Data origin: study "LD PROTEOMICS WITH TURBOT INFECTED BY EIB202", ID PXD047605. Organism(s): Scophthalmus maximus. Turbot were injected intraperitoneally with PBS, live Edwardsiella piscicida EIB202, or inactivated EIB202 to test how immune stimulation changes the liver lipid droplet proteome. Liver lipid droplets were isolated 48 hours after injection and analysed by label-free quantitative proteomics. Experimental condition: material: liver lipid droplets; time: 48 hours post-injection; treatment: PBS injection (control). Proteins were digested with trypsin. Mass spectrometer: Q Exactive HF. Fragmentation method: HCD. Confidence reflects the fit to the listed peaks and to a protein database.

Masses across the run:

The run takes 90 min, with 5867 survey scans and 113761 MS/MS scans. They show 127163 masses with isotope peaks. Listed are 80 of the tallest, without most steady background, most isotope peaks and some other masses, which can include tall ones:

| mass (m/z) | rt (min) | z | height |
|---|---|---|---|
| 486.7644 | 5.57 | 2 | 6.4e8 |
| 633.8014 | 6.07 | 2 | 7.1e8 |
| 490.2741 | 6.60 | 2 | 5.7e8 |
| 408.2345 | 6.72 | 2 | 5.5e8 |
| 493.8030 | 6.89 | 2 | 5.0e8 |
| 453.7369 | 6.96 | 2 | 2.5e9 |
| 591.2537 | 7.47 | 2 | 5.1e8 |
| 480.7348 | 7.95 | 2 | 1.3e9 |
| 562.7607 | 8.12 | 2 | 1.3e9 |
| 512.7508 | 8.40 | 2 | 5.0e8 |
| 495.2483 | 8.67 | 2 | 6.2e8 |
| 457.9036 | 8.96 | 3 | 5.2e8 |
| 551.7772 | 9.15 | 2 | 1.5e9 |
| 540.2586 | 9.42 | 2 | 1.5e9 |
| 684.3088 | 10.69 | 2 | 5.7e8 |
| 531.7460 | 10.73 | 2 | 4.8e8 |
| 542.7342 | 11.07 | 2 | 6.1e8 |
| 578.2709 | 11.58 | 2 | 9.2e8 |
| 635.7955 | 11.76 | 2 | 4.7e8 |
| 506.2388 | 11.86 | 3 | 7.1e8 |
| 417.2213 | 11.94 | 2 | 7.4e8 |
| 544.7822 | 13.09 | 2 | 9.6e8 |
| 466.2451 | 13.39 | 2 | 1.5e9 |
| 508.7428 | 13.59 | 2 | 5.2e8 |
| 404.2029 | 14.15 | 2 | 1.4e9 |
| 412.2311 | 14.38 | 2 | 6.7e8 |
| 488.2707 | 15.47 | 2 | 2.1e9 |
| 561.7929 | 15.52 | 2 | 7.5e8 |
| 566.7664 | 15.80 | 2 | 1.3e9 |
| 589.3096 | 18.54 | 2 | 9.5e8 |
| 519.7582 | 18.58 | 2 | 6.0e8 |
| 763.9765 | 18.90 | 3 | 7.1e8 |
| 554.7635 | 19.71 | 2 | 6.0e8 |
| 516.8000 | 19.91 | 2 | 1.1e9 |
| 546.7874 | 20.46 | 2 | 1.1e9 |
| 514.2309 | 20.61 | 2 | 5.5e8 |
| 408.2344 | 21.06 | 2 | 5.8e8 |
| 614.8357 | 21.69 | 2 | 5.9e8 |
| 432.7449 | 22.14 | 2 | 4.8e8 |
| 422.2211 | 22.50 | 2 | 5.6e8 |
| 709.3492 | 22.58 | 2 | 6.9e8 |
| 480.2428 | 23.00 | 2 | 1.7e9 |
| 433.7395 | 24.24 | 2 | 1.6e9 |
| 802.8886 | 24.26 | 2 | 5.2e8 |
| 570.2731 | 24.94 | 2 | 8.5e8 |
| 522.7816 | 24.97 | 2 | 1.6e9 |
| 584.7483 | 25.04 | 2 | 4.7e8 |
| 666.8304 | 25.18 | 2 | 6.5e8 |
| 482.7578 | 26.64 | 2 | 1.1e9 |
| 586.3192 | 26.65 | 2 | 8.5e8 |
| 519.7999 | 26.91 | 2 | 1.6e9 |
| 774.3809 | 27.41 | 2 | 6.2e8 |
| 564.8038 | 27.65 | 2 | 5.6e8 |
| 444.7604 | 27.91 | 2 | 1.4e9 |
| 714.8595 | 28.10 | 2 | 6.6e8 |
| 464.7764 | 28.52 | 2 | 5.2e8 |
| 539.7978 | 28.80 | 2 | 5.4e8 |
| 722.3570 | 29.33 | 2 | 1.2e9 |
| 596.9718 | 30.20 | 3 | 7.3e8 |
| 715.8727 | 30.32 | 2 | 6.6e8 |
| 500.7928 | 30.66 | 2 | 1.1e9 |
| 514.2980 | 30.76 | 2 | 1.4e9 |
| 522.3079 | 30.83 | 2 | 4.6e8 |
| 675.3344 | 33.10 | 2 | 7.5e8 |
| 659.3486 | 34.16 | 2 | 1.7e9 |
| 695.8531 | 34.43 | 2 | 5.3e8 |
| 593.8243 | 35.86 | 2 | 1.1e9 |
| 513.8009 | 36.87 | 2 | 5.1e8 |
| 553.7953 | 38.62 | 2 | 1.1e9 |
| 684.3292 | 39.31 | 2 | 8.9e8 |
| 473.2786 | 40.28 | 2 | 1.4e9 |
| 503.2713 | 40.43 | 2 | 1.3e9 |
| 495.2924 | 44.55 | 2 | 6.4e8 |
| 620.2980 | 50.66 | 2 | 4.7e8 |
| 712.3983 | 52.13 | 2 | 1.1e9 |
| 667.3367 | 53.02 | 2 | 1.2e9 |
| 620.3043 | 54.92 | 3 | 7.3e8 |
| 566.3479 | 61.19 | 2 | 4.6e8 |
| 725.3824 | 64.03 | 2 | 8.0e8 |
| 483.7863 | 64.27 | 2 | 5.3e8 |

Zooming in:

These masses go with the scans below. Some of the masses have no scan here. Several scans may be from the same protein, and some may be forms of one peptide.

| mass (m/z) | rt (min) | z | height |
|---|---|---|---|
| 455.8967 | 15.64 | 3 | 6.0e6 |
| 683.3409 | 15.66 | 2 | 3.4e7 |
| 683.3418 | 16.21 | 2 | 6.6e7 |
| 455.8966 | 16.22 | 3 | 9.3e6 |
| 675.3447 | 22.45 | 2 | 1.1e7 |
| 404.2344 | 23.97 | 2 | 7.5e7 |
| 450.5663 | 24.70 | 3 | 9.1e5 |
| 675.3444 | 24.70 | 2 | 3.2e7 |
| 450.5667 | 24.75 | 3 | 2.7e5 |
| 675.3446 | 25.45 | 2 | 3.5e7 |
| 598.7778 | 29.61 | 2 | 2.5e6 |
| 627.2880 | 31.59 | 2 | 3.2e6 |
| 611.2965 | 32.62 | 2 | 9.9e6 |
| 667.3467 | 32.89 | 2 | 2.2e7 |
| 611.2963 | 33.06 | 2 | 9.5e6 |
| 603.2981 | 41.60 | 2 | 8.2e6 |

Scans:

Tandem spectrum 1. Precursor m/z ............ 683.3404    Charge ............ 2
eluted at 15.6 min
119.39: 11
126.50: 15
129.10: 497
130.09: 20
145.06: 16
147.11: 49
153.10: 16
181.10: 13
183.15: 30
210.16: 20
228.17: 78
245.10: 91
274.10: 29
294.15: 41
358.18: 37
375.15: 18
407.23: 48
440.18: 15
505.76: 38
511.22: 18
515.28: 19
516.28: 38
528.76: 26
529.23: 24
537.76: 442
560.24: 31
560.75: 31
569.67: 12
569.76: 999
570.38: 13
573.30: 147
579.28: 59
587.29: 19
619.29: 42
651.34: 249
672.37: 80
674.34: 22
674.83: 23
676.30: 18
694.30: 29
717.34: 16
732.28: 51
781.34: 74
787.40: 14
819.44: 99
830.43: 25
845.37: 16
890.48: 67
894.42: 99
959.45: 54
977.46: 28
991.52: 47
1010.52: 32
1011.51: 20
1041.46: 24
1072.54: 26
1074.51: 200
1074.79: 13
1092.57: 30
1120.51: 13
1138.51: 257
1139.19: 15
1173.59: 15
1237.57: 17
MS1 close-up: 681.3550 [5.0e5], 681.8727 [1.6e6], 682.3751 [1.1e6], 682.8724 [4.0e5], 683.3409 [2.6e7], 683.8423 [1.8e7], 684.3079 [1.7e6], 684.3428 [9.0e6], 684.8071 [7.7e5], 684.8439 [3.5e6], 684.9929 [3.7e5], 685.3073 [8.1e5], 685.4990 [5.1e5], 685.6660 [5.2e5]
Matched peaks:
ion	m/z
y1+ +K	147.11
y2+ +M(+15.99)	294.15
y3+ +L	407.23
y5+ +GD	579.28
y6+ +D	694.30
y7+ +S	781.34
y8+ +L	894.42
y9+ +M(+15.99)	1041.46
y10+ +P	1138.51
y10++	569.76
y11+ +V	1237.57
y11++	619.29
b2+ +KV	228.17
b6+	672.37
b7+ +D	787.40
b9+ +GD	959.45
b10+ +L	1072.54
y1-H2O+	129.10
y1-NH3+	130.09
y5-CH4SO+	515.28
y6-H2O+	676.30
y7-CH4SO+	717.34
y8-CH4SO+	830.43
y9-CH4SO+	977.46
y10-CH4SO+	1074.51
y10-H2O+	1120.51
y10-CH4SO++	537.76
y10-H2O++	560.75
y11-CH4SO+	1173.59
y11-CH4SO++	587.29
b2-H2O+	210.16
prec-CH4SO++	651.34
prec-H2O++	674.34
prec-NH3++	674.83
int PM(+15.99)	245.10
int PM(+15.99)L	358.18
int PM(+15.99)LSD	560.24
Interpretation: KVPM(+15.99)LSDGDLM(+15.99)K
Reliability: likely
Also possible: none close
Protein: Dehydrogenase/reductase 9 (DHRS9, A0A2U9AVC4), if the peptide is right

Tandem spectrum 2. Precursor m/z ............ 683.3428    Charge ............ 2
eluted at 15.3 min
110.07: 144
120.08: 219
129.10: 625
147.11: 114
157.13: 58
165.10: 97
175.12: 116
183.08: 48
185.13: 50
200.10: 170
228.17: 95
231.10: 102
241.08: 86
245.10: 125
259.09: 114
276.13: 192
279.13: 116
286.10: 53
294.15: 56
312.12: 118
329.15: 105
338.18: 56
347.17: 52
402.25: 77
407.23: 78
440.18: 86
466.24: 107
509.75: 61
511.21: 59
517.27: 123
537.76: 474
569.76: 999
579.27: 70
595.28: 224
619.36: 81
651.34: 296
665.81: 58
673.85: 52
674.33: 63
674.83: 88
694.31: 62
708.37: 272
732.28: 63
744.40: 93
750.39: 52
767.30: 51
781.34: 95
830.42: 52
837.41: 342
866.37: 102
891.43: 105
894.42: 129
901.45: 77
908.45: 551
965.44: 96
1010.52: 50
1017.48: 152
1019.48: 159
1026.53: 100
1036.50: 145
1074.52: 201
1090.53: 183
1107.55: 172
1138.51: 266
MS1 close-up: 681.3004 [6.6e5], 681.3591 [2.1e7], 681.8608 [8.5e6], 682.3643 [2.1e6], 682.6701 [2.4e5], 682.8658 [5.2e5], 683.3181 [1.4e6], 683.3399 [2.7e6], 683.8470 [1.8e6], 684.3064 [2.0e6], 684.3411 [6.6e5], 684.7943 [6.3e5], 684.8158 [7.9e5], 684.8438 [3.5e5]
Matched peaks:
ion	m/z
y1+ +K	147.11
y2+ +M(+15.99)	294.15
y3+ +L	407.23
y6+ +DGD	694.31
y7+ +S	781.34
y8+ +L	894.42
y10+ +PM(+15.99)	1138.51
y10++	569.76
b2+ +KV	228.17
y1-H2O+	129.10
y8-CH4SO+	830.42
y10-CH4SO+	1074.52
y10-CH4SO++	537.76
prec-CH4SO++	651.34
prec-H2O++	674.33
prec-NH3++	674.83
Interpretation: KVPM(+15.99)LSDGDLM(+15.99)K
Reliability: near certain
Also possible: none close
Protein: Dehydrogenase/reductase 9 (DHRS9, A0A2U9AVC4)
Probably mixed in: EEAQAEIEQYR/2 at m/z 683.32, with y1+ 175.12, b2+ 259.09, y2+ 338.18, y3+ 466.24, y4+ 595.28, y5+ 708.37, y6+ 837.41, y7+ 908.45, y8+ 1036.50, y9+ 1107.55

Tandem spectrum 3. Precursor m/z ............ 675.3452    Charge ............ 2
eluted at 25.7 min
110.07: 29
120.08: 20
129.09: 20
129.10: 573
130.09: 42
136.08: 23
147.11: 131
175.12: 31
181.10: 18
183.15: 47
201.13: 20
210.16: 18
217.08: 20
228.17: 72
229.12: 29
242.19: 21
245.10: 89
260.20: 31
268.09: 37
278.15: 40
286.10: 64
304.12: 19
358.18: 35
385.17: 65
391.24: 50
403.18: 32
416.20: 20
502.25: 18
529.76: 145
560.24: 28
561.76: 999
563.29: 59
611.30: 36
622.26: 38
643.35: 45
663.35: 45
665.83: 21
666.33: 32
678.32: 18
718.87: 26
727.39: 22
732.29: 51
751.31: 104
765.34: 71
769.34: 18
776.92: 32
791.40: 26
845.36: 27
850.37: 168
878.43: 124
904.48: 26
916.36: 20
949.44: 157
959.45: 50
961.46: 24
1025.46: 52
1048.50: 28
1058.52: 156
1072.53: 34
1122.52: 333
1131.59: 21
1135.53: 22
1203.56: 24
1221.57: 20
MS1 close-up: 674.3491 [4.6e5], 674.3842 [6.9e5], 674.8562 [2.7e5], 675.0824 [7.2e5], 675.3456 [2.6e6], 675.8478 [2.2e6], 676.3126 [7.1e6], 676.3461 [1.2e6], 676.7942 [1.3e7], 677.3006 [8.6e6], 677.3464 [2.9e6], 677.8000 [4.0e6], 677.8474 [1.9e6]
Compared with scan 2, this peptide measures about 16.00 Da lighter. The peaks in common include that scan's b2+ and y1+. Moved by the same mass: scan 2's y2+ to 278.15, y3+ to 391.24, y6+ to 678.32, y7+ to 765.34, y8+ to 878.43.
Matched peaks:
ion	m/z
y1+ +K	147.11
y2+ +M	278.15
y3+ +L	391.24
y5+ +GD	563.29
y6+ +D	678.32
y7+ +S	765.34
y8+ +L	878.43
y9+ +M(+15.99)	1025.46
y10+ +P	1122.52
y10++	561.76
y11+ +V	1221.57
y11++	611.30
b2+ +KV	228.17
b9+	959.45
b10+ +L	1072.53
b11+ +M	1203.56
y1-H2O+	129.10
y1-NH3+	130.09
y9-CH4SO+	961.46
y10-CH4SO+	1058.52
y10-CH4SO++	529.76
b2-H2O+	210.16
prec-CH4SO++	643.35
prec-H2O++	666.33
int LS	201.13
int DL	229.12
int PM(+15.99)	245.10
int PM(+15.99)L	358.18
int PM(+15.99)LSD	560.24
Interpretation: KVPM(+15.99)LSDGDLMK
Reliability: near certain
Also possible: none close
Protein: Dehydrogenase/reductase 9 (DHRS9, A0A2U9AVC4)
Probably mixed in: DTSVVVEMDNSR/2 at m/z 676.31, with y1+ 175.12, b2+ 217.08, b3+ 304.12, b4+ 403.18, b5+ 502.25, y5+ 622.26, y6+ 751.31, y7+ 850.37, y8+ 949.44, y9+ 1048.50

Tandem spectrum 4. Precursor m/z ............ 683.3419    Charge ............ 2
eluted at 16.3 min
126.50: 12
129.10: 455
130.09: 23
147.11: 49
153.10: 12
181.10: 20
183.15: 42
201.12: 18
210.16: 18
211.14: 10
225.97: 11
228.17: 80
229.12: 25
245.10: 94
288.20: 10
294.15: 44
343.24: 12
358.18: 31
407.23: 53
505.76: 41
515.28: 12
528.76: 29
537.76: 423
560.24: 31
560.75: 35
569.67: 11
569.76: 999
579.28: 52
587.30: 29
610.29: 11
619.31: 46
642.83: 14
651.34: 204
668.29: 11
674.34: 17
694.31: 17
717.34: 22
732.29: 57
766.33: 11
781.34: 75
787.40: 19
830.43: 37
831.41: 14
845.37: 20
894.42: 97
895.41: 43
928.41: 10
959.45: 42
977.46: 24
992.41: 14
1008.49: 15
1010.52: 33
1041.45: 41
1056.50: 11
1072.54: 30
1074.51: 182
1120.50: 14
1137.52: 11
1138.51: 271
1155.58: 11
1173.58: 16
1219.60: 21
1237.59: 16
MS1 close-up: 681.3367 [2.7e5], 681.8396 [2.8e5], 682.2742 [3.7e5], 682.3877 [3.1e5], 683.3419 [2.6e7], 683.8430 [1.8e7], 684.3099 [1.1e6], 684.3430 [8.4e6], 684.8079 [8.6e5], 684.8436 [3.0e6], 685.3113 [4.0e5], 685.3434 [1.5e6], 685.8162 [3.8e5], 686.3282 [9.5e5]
Same precursor as scan 2. Shared peaks include that scan's y1+, y2+, y3+, y6+, y7+, y8+, y10+ and y10++.
Matched peaks:
ion	m/z
y1+ +K	147.11
y2+ +M(+15.99)	294.15
y3+ +L	407.23
y5+ +GD	579.28
y6+ +D	694.31
y7+ +S	781.34
y8+ +L	894.42
y9+ +M(+15.99)	1041.45
y10+ +P	1138.51
y10++	569.76
y11+ +V	1237.59
b2+ +KV	228.17
b7+	787.40
b9+ +GD	959.45
b10+ +L	1072.54
b11++ +M(+15.99)	610.29
y1-H2O+	129.10
y1-NH3+	130.09
y3-CH4SO+	343.24
y5-CH4SO+	515.28
y7-CH4SO+	717.34
y8-CH4SO+	830.43
y9-CH4SO+	977.46
y10-CH4SO+	1074.51
y10-H2O+	1120.50
y10-CH4SO++	537.76
y10-H2O++	560.75
y11-CH4SO+	1173.58
b2-H2O+	210.16
b2-NH3+	211.14
b11-CH4SO+	1155.58
prec-CH4SO++	651.34
prec-H2O++	674.34
int LS	201.12
int DL	229.12
int PM(+15.99)	245.10
int PM(+15.99)L	358.18
int PM(+15.99)LSD	560.24
Interpretation: KVPM(+15.99)LSDGDLM(+15.99)K
Reliability: near certain
Also possible: none close
Protein: Dehydrogenase/reductase 9 (DHRS9, A0A2U9AVC4)

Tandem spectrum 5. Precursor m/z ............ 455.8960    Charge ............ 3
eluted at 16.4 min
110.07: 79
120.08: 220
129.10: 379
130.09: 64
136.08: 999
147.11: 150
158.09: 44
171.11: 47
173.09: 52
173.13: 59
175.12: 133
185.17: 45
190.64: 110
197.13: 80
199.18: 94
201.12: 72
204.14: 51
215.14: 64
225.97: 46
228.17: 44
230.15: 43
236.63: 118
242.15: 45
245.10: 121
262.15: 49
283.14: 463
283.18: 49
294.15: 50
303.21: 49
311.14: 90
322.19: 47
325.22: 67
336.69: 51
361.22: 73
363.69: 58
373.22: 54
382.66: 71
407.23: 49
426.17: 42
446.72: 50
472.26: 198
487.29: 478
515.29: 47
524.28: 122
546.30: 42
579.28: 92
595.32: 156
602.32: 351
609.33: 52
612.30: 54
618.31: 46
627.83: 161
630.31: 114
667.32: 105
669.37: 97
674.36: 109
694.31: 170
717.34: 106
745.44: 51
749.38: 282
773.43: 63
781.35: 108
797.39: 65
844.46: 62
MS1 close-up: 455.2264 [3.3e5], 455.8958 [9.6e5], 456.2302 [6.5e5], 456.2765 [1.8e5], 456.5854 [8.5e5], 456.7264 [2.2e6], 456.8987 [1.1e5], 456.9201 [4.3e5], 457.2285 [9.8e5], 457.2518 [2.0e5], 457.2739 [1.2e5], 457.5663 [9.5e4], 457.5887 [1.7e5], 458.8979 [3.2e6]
The same neutral mass as scan 4, in a different charge state and at about the same time. The peaks in common include that scan's b2+, y1+, y2+, y3+, y5+ and y6+.
Matched peaks:
ion	m/z
y1+ +K	147.11
y2+ +M(+15.99)	294.15
y3+ +L	407.23
y5+ +GD	579.28
y6+ +D	694.31
b2+ +KV	228.17
b3+ +P	325.22
b4+ +M(+15.99)	472.26
b4++	236.63
b6++ +LS	336.69
y1-H2O+	129.10
y1-NH3+	130.09
y2-CH4SO+	230.15
y5-CH4SO+	515.29
y6-CH4SO+	630.31
y7-CH4SO+	717.34
y7-NH3++	382.66
Interpretation: KVPM(+15.99)LSDGDLM(+15.99)K
Reliability: near certain
Also possible: none close
Protein: Dehydrogenase/reductase 9 (DHRS9, A0A2U9AVC4)
Probably mixed in: YFDPSVGK/2 at m/z 456.73, with y2+ 204.14, b2+ 311.14, b3+ 426.17, y5+ 487.29, y6+ 602.32, y7+ 749.38

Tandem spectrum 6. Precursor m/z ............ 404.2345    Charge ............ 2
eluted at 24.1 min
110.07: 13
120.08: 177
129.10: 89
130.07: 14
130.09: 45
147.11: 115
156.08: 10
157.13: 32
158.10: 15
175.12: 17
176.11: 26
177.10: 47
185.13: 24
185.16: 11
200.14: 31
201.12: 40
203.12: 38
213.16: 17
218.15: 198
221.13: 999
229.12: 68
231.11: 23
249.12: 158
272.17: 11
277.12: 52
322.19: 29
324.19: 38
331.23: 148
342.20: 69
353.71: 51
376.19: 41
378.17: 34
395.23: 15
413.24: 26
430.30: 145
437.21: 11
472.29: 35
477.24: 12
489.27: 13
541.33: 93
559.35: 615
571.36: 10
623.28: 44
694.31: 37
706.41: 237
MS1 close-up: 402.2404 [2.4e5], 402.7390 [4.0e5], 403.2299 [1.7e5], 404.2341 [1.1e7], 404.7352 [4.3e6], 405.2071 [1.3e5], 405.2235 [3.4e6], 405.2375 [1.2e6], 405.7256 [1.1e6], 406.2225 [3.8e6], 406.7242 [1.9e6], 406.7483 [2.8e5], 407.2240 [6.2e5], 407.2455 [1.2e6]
Matched peaks:
ion	m/z
y1+ +K	147.11
y2+ +A	218.15
y3+ +L	331.23
y4+ +V	430.30
y5+ +E	559.35
y6+ +F	706.41
y6++	353.71
b2+ +TF	249.12
b3+ +E	378.17
b4+ +V	477.24
y1-H2O+	129.10
y1-NH3+	130.09
y2-H2O+	200.14
y2-NH3+	201.12
y5-H2O+	541.33
b2-H2O+	231.11
a2+	221.13
prec-H2O++	395.23
int LA-CO	157.13
int LA	185.13
int VL-CO	185.16
int VL	213.16
int EV	229.12
int FE	277.12
int EVL-H2O	324.19
int EVL	342.20
int FEV	376.19
int EVLA	413.24
int FEVL	489.27
imm(F)	120.08
Interpretation: TFEVLAK
Reliability: near certain
Also possible: none close
Protein: Dehydrogenase/reductase 9 (DHRS9, A0A2U9AVC4)

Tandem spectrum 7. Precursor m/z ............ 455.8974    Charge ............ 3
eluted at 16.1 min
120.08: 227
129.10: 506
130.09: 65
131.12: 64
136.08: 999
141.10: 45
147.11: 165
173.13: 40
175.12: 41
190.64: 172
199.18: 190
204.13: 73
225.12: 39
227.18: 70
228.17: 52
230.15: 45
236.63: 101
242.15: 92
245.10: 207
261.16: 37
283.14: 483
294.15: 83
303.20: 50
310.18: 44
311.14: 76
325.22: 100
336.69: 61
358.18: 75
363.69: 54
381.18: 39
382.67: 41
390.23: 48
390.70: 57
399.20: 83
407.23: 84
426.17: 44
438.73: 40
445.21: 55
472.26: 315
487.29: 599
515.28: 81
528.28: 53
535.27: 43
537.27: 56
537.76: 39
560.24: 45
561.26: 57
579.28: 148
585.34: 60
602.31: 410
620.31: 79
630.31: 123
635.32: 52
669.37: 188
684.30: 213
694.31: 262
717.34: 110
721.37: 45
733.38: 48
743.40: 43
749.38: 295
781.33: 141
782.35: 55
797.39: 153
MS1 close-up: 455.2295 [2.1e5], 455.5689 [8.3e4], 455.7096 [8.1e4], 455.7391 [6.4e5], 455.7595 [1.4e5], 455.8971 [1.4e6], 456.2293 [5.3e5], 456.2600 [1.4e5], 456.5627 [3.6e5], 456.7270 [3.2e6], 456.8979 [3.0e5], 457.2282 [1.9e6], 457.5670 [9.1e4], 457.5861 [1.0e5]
The same neutral mass as scan 2, in a different charge state. The peaks in common include that scan's b2+, y1+, y2+, y3+, y6+ and y7+.
Matched peaks:
ion	m/z
y1+ +K	147.11
y2+ +M(+15.99)	294.15
y3+ +L	407.23
y5+ +GD	579.28
y6+ +D	694.31
y7+ +S	781.33
b2+ +KV	228.17
b3+ +P	325.22
b4+ +M(+15.99)	472.26
b4++	236.63
b5+ +L	585.34
b6++ +S	336.69
y1-H2O+	129.10
y1-NH3+	130.09
y2-CH4SO+	230.15
y5-CH4SO+	515.28
y6-CH4SO+	630.31
y7-CH4SO+	717.34
y7-NH3++	382.67
int PM(+15.99)L	358.18
int PM(+15.99)LS	445.21
int PM(+15.99)LSD	560.24
Interpretation: KVPM(+15.99)LSDGDLM(+15.99)K
Reliability: near certain
Also possible: none close
Protein: Dehydrogenase/reductase 9 (DHRS9, A0A2U9AVC4)
Probably mixed in: YFDPSVGK/2 at m/z 456.73, with y2+ 204.13, y3+ 303.20, b2+ 311.14, b3+ 426.17, y5+ 487.29, y6+ 602.31, y7+ 749.38

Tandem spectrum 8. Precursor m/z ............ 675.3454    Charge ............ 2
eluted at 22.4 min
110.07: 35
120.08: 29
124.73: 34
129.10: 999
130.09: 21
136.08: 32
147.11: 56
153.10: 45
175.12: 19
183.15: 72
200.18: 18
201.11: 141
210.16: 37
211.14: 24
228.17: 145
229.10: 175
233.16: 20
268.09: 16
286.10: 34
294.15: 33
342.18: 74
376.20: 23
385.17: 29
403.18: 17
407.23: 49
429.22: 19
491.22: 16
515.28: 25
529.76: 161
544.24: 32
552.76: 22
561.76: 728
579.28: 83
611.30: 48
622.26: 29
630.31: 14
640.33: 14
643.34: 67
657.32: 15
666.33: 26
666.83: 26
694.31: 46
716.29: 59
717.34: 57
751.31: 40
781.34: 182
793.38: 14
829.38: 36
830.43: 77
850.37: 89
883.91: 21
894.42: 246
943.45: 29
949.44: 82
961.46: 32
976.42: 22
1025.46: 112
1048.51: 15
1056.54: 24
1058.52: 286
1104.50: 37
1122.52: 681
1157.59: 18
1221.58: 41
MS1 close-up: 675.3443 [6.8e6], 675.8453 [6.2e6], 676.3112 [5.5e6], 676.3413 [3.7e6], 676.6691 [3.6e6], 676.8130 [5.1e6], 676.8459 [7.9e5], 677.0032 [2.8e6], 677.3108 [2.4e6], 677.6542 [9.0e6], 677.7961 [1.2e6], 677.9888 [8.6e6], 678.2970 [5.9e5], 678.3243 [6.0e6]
Same precursor as scan 3, but 3 min earlier. A modification may sit on another residue here, which would move the fragments between the two sites. Recurring here: scan 3's b2+, y1+, y9+, y10+, y10++, y11+ and y11++.
Matched peaks:
ion	m/z
y1+ +K	147.11
y2+ +M(+15.99)	294.15
y3+ +L	407.23
y5+ +GD	579.28
y6+ +D	694.31
y7+ +S	781.34
y8+ +L	894.42
y9+ +M	1025.46
y10+ +P	1122.52
y10++	561.76
y11+ +V	1221.58
y11++	611.30
b2+ +KV	228.17
b9+	943.45
b10+ +L	1056.54
y1-H2O+	129.10
y1-NH3+	130.09
y5-CH4SO+	515.28
y6-CH4SO+	630.31
y7-CH4SO+	717.34
y8-CH4SO+	830.43
y9-CH4SO+	961.46
y10-CH4SO+	1058.52
y10-H2O+	1104.50
y10-CH4SO++	529.76
y10-H2O++	552.76
y11-CH4SO+	1157.59
b2-H2O+	210.16
b2-NH3+	211.14
a2+	200.18
prec-CH4SO++	643.34
prec-NH3++	666.83
int PM-CO	201.11
int PM	229.10
int PML	342.18
int PMLS	429.22
int PMLSD	544.24
Interpretation: KVPMLSDGDLM(+15.99)K
Reliability: near certain
Also possible: none close
Protein: Dehydrogenase/reductase 9 (DHRS9, A0A2U9AVC4)
Probably mixed in: DTSVVVEMDNSR/2 at m/z 676.31, with y1+ 175.12, y3+ 376.20, b4+ 403.18, y4+ 491.22, y5+ 622.26, y6+ 751.31, y7+ 850.37, y8+ 949.44, y9+ 1048.51

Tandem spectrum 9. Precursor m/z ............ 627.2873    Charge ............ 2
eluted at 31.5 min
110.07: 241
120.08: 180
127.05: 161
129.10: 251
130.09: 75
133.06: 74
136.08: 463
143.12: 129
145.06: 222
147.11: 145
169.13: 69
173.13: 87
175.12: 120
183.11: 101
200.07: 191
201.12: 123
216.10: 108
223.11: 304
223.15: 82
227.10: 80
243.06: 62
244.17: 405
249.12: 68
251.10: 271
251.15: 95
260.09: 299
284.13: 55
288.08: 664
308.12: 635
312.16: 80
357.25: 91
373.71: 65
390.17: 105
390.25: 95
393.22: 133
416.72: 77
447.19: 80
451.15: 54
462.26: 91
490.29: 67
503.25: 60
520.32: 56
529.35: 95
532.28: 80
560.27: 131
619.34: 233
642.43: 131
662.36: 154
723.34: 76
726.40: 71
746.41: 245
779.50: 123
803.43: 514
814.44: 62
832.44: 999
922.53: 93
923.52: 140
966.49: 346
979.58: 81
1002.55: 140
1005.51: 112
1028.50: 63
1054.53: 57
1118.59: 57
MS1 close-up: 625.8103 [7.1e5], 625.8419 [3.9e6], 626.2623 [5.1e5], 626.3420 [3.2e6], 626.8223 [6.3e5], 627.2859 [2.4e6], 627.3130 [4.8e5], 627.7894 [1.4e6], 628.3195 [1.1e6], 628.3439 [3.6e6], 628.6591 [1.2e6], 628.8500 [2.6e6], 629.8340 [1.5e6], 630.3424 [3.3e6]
Matched peaks:
ion	m/z
y1+ +K	147.11
y2+ +P	244.17
y3+ +L	357.25
y4+ +Y	520.32
y6+ +PE	746.41
y6++	373.71
y7+ +G	803.43
y8+ +Y	966.49
b2+ +(+57.02)-DD	288.08
b3+ +Y	451.15
y1-H2O+	129.10
y1-NH3+	130.09
y7-H2O++	393.22
a1+	145.06
a2+	260.09
int GPE	284.13
int PEY	390.17
int YGPE	447.19
int PEYL	503.25
imm(Y)	136.08
Interpretation: (+57.02)-DDYGPEYLPK
Reliability: toss-up
Also possible: DD(+57.02)YGPEYLPK (long shot); D(+57.02)DYGPEYLPK (long shot)
Positional isomers that this scan does not fully resolve.
Protein: Dehydrogenase/reductase 9 (DHRS9, A0A2U9AVC4), if the peptide is right

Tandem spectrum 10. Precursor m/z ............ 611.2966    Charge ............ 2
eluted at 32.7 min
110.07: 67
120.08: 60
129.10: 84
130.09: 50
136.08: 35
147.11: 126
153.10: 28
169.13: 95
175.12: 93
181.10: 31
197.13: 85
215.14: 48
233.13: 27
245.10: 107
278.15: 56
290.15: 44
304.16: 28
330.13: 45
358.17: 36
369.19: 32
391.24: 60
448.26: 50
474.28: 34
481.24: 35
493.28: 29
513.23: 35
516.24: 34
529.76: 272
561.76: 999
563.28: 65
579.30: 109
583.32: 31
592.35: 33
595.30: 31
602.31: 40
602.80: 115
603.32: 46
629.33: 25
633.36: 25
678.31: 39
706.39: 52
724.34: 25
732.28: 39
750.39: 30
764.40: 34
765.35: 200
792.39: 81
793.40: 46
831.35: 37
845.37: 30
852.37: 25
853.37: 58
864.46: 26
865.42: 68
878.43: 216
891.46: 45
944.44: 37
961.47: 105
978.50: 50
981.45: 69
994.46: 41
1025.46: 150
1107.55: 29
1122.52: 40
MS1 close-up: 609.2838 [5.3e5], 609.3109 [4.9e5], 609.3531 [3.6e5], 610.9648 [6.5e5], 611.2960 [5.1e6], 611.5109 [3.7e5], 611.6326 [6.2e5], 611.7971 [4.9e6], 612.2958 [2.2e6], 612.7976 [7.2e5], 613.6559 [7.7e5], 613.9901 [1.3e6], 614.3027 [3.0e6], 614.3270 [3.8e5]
Relative to scan 3, the neutral mass is about 128.10 Da lighter. Shared peaks include that scan's y3+, y5+, y6+, y7+, y8+, y9+, y10+ and y10++. Shifted by that mass: scan 3's b9+ to 831.35 (b8+ here), b10+ to 944.44 (b9+ here).
Matched peaks:
ion	m/z
y1+ +K	147.11
y2+ +M	278.15
y3+ +L	391.24
y5+ +GD	563.28
y6+ +D	678.31
y7+ +S	765.35
y8+ +L	878.43
y9+ +M(+15.99)	1025.46
y9++	513.23
y10+ +P	1122.52
y10++	561.76
b2+ +VP	197.13
b8+	831.35
b9+ +L	944.44
y1-H2O+	129.10
y1-NH3+	130.09
y9-CH4SO+	961.47
y10-CH4SO++	529.76
a2+	169.13
prec-CH4SO++	579.30
int PM(+15.99)	245.10
Interpretation: VPM(+15.99)LSDGDLMK
Reliability: near certain
Also possible: none close
Protein: Dehydrogenase/reductase 9 (DHRS9, A0A2U9AVC4)
Probably mixed in: DDVVYLPDER/2 at m/z 610.79, with y1+ 175.12, y2+ 304.16, b3+ 330.13, y5+ 629.33, y6+ 792.39, y7+ 891.46

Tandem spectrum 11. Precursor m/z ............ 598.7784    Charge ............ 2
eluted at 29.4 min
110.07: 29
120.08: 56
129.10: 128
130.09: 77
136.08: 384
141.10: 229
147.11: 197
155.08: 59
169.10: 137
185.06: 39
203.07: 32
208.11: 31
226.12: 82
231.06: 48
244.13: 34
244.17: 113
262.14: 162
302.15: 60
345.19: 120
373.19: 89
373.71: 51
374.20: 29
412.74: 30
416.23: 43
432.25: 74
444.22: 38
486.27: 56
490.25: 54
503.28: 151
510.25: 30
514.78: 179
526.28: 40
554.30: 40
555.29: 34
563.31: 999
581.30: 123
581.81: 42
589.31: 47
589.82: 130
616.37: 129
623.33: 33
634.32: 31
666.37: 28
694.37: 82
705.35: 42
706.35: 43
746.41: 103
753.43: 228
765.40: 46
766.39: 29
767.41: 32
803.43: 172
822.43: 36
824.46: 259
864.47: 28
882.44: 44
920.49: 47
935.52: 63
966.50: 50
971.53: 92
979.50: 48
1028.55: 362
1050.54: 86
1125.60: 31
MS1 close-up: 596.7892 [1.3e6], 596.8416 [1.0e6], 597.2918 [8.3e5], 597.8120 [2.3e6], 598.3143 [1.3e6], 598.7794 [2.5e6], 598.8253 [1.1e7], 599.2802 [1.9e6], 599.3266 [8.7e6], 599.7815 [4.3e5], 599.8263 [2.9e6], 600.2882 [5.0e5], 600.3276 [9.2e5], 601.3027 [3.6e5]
Matched peaks:
ion	m/z
y1+ +K	147.11
y2+ +P	244.17
y6+	746.41
y6++	373.71
y7+ +G	803.43
y8+ +Y	966.50
b2+ +DD	231.06
y1-H2O+	129.10
y1-NH3+	130.09
y4-NH3+	503.28
a2+	203.07
imm(Y)	136.08
Interpretation: DDYGPEYLPK
Reliability: near certain
Also possible: none close
Protein: Dehydrogenase/reductase 9 (DHRS9, A0A2U9AVC4)
Probably mixed in: APGFAHLAGLDK/2 at m/z 598.83, with b2+ 169.10, b3+ 226.12, y2+ 262.14, b4+ 373.19, y4+ 432.25, b5+ 444.22, y6+ 616.37, b7+ 694.37, y7+ 753.43, b8+ 765.40, b9+ 822.43, y8+ 824.46, y9+ 971.53, y10+ 1028.55, b11+ 1050.54, y11+ 1125.60

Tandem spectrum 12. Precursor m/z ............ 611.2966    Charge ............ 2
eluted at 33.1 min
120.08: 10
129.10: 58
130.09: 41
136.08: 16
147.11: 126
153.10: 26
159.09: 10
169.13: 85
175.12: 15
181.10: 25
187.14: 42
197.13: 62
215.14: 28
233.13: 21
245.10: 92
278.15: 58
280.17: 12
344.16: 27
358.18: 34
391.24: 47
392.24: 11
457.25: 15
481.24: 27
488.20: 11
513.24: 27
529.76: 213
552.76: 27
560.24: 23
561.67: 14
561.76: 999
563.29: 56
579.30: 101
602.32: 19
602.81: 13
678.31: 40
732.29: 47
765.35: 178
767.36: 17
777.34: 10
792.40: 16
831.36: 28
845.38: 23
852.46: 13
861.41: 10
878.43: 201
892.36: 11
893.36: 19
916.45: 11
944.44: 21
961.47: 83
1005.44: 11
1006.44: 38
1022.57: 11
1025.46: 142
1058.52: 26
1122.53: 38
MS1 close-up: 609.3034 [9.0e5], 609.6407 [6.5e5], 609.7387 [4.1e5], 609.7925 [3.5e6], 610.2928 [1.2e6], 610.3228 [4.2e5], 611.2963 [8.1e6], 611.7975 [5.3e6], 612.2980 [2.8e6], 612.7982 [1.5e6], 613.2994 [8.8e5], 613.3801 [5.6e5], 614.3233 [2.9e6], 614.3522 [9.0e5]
Same precursor as scan 10 and at about the same time. Recurring here: that scan's y5+, y6+, y7+, y8+, y9+, y9++, y10+ and y10++.
Matched peaks:
ion	m/z
y1+ +K	147.11
y2+ +M	278.15
y3+ +L	391.24
y5+ +GD	563.29
y6+ +D	678.31
y7+ +S	765.35
y8+ +L	878.43
y9+ +M(+15.99)	1025.46
y9++	513.24
y10+ +P	1122.53
y10++	561.76
b2+ +VP	197.13
b3+ +M(+15.99)	344.16
b4+ +L	457.25
b8+	831.36
b9+ +L	944.44
y1-H2O+	129.10
y1-NH3+	130.09
y8-NH3+	861.41
y9-CH4SO+	961.47
y9-CH4SO++	481.24
y10-CH4SO+	1058.52
y10-CH4SO++	529.76
y10-H2O++	552.76
b3-CH4SO+	280.17
b8-CH4SO+	767.36
a2+	169.13
a9+	916.45
prec-CH4SO++	579.30
int PM(+15.99)	245.10
int PM(+15.99)L	358.18
int PM(+15.99)LSD	560.24
Interpretation: VPM(+15.99)LSDGDLMK
Reliability: near certain
Also possible: none close
Protein: Dehydrogenase/reductase 9 (DHRS9, A0A2U9AVC4)

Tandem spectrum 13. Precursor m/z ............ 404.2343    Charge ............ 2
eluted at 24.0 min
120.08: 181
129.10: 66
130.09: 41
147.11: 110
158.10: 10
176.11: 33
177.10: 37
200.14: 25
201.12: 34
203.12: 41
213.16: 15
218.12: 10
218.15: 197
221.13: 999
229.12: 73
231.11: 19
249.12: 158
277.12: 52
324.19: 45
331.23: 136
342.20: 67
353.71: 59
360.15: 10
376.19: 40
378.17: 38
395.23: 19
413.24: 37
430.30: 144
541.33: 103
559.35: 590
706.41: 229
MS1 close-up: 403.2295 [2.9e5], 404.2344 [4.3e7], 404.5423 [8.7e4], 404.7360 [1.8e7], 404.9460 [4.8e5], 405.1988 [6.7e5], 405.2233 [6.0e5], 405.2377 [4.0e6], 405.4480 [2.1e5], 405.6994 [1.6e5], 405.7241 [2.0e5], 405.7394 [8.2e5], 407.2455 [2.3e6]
Same precursor as scan 6 and at about the same time. Shared peaks include that scan's b3+, y1+, y2+, y3+, y4+, y5+, y6+ and y6++.
Matched peaks:
ion	m/z
y1+ +K	147.11
y2+ +A	218.15
y3+ +L	331.23
y4+ +V	430.30
y5+ +E	559.35
y6+ +F	706.41
y6++	353.71
b2+ +TF	249.12
b3+ +E	378.17
y1-H2O+	129.10
y1-NH3+	130.09
y2-H2O+	200.14
y2-NH3+	201.12
y5-H2O+	541.33
b2-H2O+	231.11
b3-H2O+	360.15
a2+	221.13
prec-H2O++	395.23
int VL	213.16
int EV	229.12
int FE	277.12
int EVL-H2O	324.19
int EVL	342.20
int FEV	376.19
int EVLA	413.24
imm(F)	120.08
Interpretation: TFEVLAK
Reliability: near certain
Also possible: none close
Protein: Dehydrogenase/reductase 9 (DHRS9, A0A2U9AVC4)

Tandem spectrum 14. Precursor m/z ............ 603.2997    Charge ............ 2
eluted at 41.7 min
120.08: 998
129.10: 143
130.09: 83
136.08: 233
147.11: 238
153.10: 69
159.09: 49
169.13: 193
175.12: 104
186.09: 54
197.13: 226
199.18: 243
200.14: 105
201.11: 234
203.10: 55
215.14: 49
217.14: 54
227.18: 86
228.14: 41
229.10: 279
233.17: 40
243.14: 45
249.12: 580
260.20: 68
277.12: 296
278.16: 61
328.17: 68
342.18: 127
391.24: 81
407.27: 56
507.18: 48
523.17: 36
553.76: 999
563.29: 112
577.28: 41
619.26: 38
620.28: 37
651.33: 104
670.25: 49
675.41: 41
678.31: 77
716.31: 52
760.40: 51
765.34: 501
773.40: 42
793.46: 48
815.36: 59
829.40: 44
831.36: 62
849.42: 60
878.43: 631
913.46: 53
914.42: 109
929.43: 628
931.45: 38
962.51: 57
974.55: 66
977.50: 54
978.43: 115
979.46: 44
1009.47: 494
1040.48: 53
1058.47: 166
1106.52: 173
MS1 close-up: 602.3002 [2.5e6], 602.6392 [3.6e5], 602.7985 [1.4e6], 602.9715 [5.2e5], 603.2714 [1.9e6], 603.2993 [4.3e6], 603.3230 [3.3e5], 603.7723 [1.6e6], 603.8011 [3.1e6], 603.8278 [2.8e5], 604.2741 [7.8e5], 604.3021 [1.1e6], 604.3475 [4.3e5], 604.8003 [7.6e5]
Against scan 10, this peptide measures about 15.99 Da lighter. The peaks in common include scan 10's b2+, y1+, y2+, y3+, y5+, y6+, y7+ and y8+. Shifted by that mass, divided by the ion's charge: that scan's b8+ to 815.36, y9+ to 1009.47, y10+ to 1106.52, y10++ to 553.76.
Matched peaks:
ion	m/z
y1+ +K	147.11
y2+ +M	278.16
y3+ +L	391.24
y5+ +GD	563.29
y6+ +D	678.31
y7+ +S	765.34
y8+ +L	878.43
y9+ +M	1009.47
y10+ +P	1106.52
y10++	553.76
b2+ +VP	197.13
b3+ +M	328.17
b8+	815.36
y1-H2O+	129.10
y1-NH3+	130.09
a2+	169.13
int PML	342.18
Interpretation: VPMLSDGDLMK
Reliability: near certain
Also possible: none close
Protein: Dehydrogenase/reductase 9 (DHRS9, A0A2U9AVC4)
Probably mixed in: FEYDDEFLK/2 at m/z 603.27, with y2+ 260.20, b2+ 277.12, y3+ 407.27, y5+ 651.33, y7+ 929.43, y8+ 1058.47

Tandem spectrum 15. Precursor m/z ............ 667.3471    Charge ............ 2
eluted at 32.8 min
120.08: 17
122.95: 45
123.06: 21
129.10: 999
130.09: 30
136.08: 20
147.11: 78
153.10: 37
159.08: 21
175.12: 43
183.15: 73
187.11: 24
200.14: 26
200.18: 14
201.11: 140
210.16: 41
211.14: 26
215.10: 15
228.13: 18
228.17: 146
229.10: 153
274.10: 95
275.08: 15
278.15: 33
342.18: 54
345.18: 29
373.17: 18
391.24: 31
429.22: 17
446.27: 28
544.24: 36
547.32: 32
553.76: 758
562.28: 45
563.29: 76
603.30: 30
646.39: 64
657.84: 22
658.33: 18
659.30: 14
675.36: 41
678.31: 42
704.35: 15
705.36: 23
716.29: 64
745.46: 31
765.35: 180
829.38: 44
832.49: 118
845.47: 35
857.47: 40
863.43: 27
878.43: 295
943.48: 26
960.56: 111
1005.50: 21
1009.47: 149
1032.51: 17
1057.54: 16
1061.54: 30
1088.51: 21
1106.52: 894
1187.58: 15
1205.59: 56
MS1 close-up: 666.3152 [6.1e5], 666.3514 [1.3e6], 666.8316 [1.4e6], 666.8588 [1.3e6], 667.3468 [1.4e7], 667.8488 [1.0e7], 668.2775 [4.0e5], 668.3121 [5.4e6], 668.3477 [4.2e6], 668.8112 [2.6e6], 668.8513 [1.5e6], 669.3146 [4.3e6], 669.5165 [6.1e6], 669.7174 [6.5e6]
Relative to scan 3, this peptide measures about 16.00 Da lighter. Shared peaks include scan 3's b2+, y1+, y2+, y3+, y5+, y6+, y7+ and y8+. Shifted by that mass, divided by the ion's charge: scan 3's b11+ to 1187.58, y9+ to 1009.47, y10+ to 1106.52, y10++ to 553.76, y11+ to 1205.59.
Matched peaks:
ion	m/z
y1+ +K	147.11
y2+ +M	278.15
y3+ +L	391.24
y5+ +GD	563.29
y6+ +D	678.31
y7+ +S	765.35
y8+ +L	878.43
y9+ +M	1009.47
y10+ +P	1106.52
y10++	553.76
y11+ +V	1205.59
y11++	603.30
b2+ +KV	228.17
b11+	1187.58
y1-H2O+	129.10
y1-NH3+	130.09
y10-H2O+	1088.51
b2-H2O+	210.16
b2-NH3+	211.14
a2+	200.18
int PM-CO	201.11
int PM	229.10
int PML	342.18
int PMLS	429.22
int PMLSD	544.24
Interpretation: KVPMLSDGDLMK
Reliability: near certain
Also possible: none close
Protein: Dehydrogenase/reductase 9 (DHRS9, A0A2U9AVC4)
Probably mixed in: SADVQSVVTGTIR/2 at m/z 666.86, with b2+ 159.08, y1+ 175.12, b3+ 274.10, b4+ 373.17, y5+ 547.32, y6+ 646.39, y7+ 745.46, y8+ 832.49

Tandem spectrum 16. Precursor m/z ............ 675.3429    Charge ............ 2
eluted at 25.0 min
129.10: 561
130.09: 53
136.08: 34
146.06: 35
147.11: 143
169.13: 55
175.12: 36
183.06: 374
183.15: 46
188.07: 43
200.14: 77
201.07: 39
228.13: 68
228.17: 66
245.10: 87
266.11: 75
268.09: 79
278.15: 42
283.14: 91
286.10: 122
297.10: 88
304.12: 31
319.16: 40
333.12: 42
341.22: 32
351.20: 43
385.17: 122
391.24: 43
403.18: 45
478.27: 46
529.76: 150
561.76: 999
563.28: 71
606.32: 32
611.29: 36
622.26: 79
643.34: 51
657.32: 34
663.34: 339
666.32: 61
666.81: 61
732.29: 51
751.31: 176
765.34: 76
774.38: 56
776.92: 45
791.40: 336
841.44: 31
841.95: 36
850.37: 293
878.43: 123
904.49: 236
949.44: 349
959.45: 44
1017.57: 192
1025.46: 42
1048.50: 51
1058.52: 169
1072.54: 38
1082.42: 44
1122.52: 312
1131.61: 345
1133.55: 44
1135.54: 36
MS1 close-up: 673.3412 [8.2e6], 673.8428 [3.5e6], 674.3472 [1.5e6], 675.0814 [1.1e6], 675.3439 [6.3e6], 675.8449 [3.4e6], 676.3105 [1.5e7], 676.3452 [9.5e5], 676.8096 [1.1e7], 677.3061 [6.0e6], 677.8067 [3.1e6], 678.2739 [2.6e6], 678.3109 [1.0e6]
Same precursor as scan 3. Shared peaks include scan 3's y3+, y5+, y7+, y8+, y9+, y10+, y10++ and y11++.
Matched peaks:
ion	m/z
y1+ +K	147.11
y2+ +M	278.15
y3+ +L	391.24
y5+ +GD	563.28
y7+ +SD	765.34
y8+ +L	878.43
y9+ +M(+15.99)	1025.46
y10+ +P	1122.52
y10++	561.76
y11++ +V	611.29
b2+ +KV	228.17
b9+	959.45
b10+ +L	1072.54
y1-H2O+	129.10
y1-NH3+	130.09
y10-CH4SO+	1058.52
y10-CH4SO++	529.76
prec-CH4SO++	643.34
Interpretation: KVPM(+15.99)LSDGDLMK
Reliability: near certain
Also possible: none close
Protein: Dehydrogenase/reductase 9 (DHRS9, A0A2U9AVC4)
Probably mixed in: DTSVVVEMDNSR/2 at m/z 676.31, with y1+ 175.12, b3+ 304.12, b4+ 403.18, y5+ 622.26, y6+ 751.31, y7+ 850.37, y8+ 949.44, y10+ 1135.54

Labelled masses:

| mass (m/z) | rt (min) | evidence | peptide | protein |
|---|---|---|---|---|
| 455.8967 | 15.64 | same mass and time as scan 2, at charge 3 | KVPM(+15.99)LSDGDLM(+15.99)K | DHRS9 |
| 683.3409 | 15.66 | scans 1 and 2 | KVPM(+15.99)LSDGDLM(+15.99)K | DHRS9 |
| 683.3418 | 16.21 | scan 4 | KVPM(+15.99)LSDGDLM(+15.99)K | DHRS9 |
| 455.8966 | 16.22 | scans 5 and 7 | KVPM(+15.99)LSDGDLM(+15.99)K | DHRS9 |
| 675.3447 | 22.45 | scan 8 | KVPMLSDGDLM(+15.99)K | DHRS9 |
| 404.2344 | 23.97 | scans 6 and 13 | TFEVLAK | DHRS9 |
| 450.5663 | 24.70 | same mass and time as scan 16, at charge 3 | KVPM(+15.99)LSDGDLMK | DHRS9 |
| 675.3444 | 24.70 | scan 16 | KVPM(+15.99)LSDGDLMK | DHRS9 |
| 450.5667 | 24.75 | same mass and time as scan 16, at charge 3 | KVPM(+15.99)LSDGDLMK | DHRS9 |
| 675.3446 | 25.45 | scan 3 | KVPM(+15.99)LSDGDLMK | DHRS9 |
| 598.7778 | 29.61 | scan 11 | DDYGPEYLPK | DHRS9 |
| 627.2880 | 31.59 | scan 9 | (+57.02)-DDYGPEYLPK (uncertain) | DHRS9, if the peptide is right |
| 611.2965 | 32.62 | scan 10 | VPM(+15.99)LSDGDLMK | DHRS9 |
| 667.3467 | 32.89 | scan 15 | KVPMLSDGDLMK | DHRS9 |
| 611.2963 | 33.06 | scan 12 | VPM(+15.99)LSDGDLMK | DHRS9 |
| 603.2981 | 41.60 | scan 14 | VPMLSDGDLMK | DHRS9 |

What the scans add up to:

- Scans 2, 3, 4, 5, 6, 7, 8, 10, 11, 12, 13, 14, 15 and 16: 4 peptides of Dehydrogenase/reductase 9 (DHRS9, A0A2U9AVC4). These scans cover residues 236-264 of its 318 residues. Scans 1 and 9 may belong here too.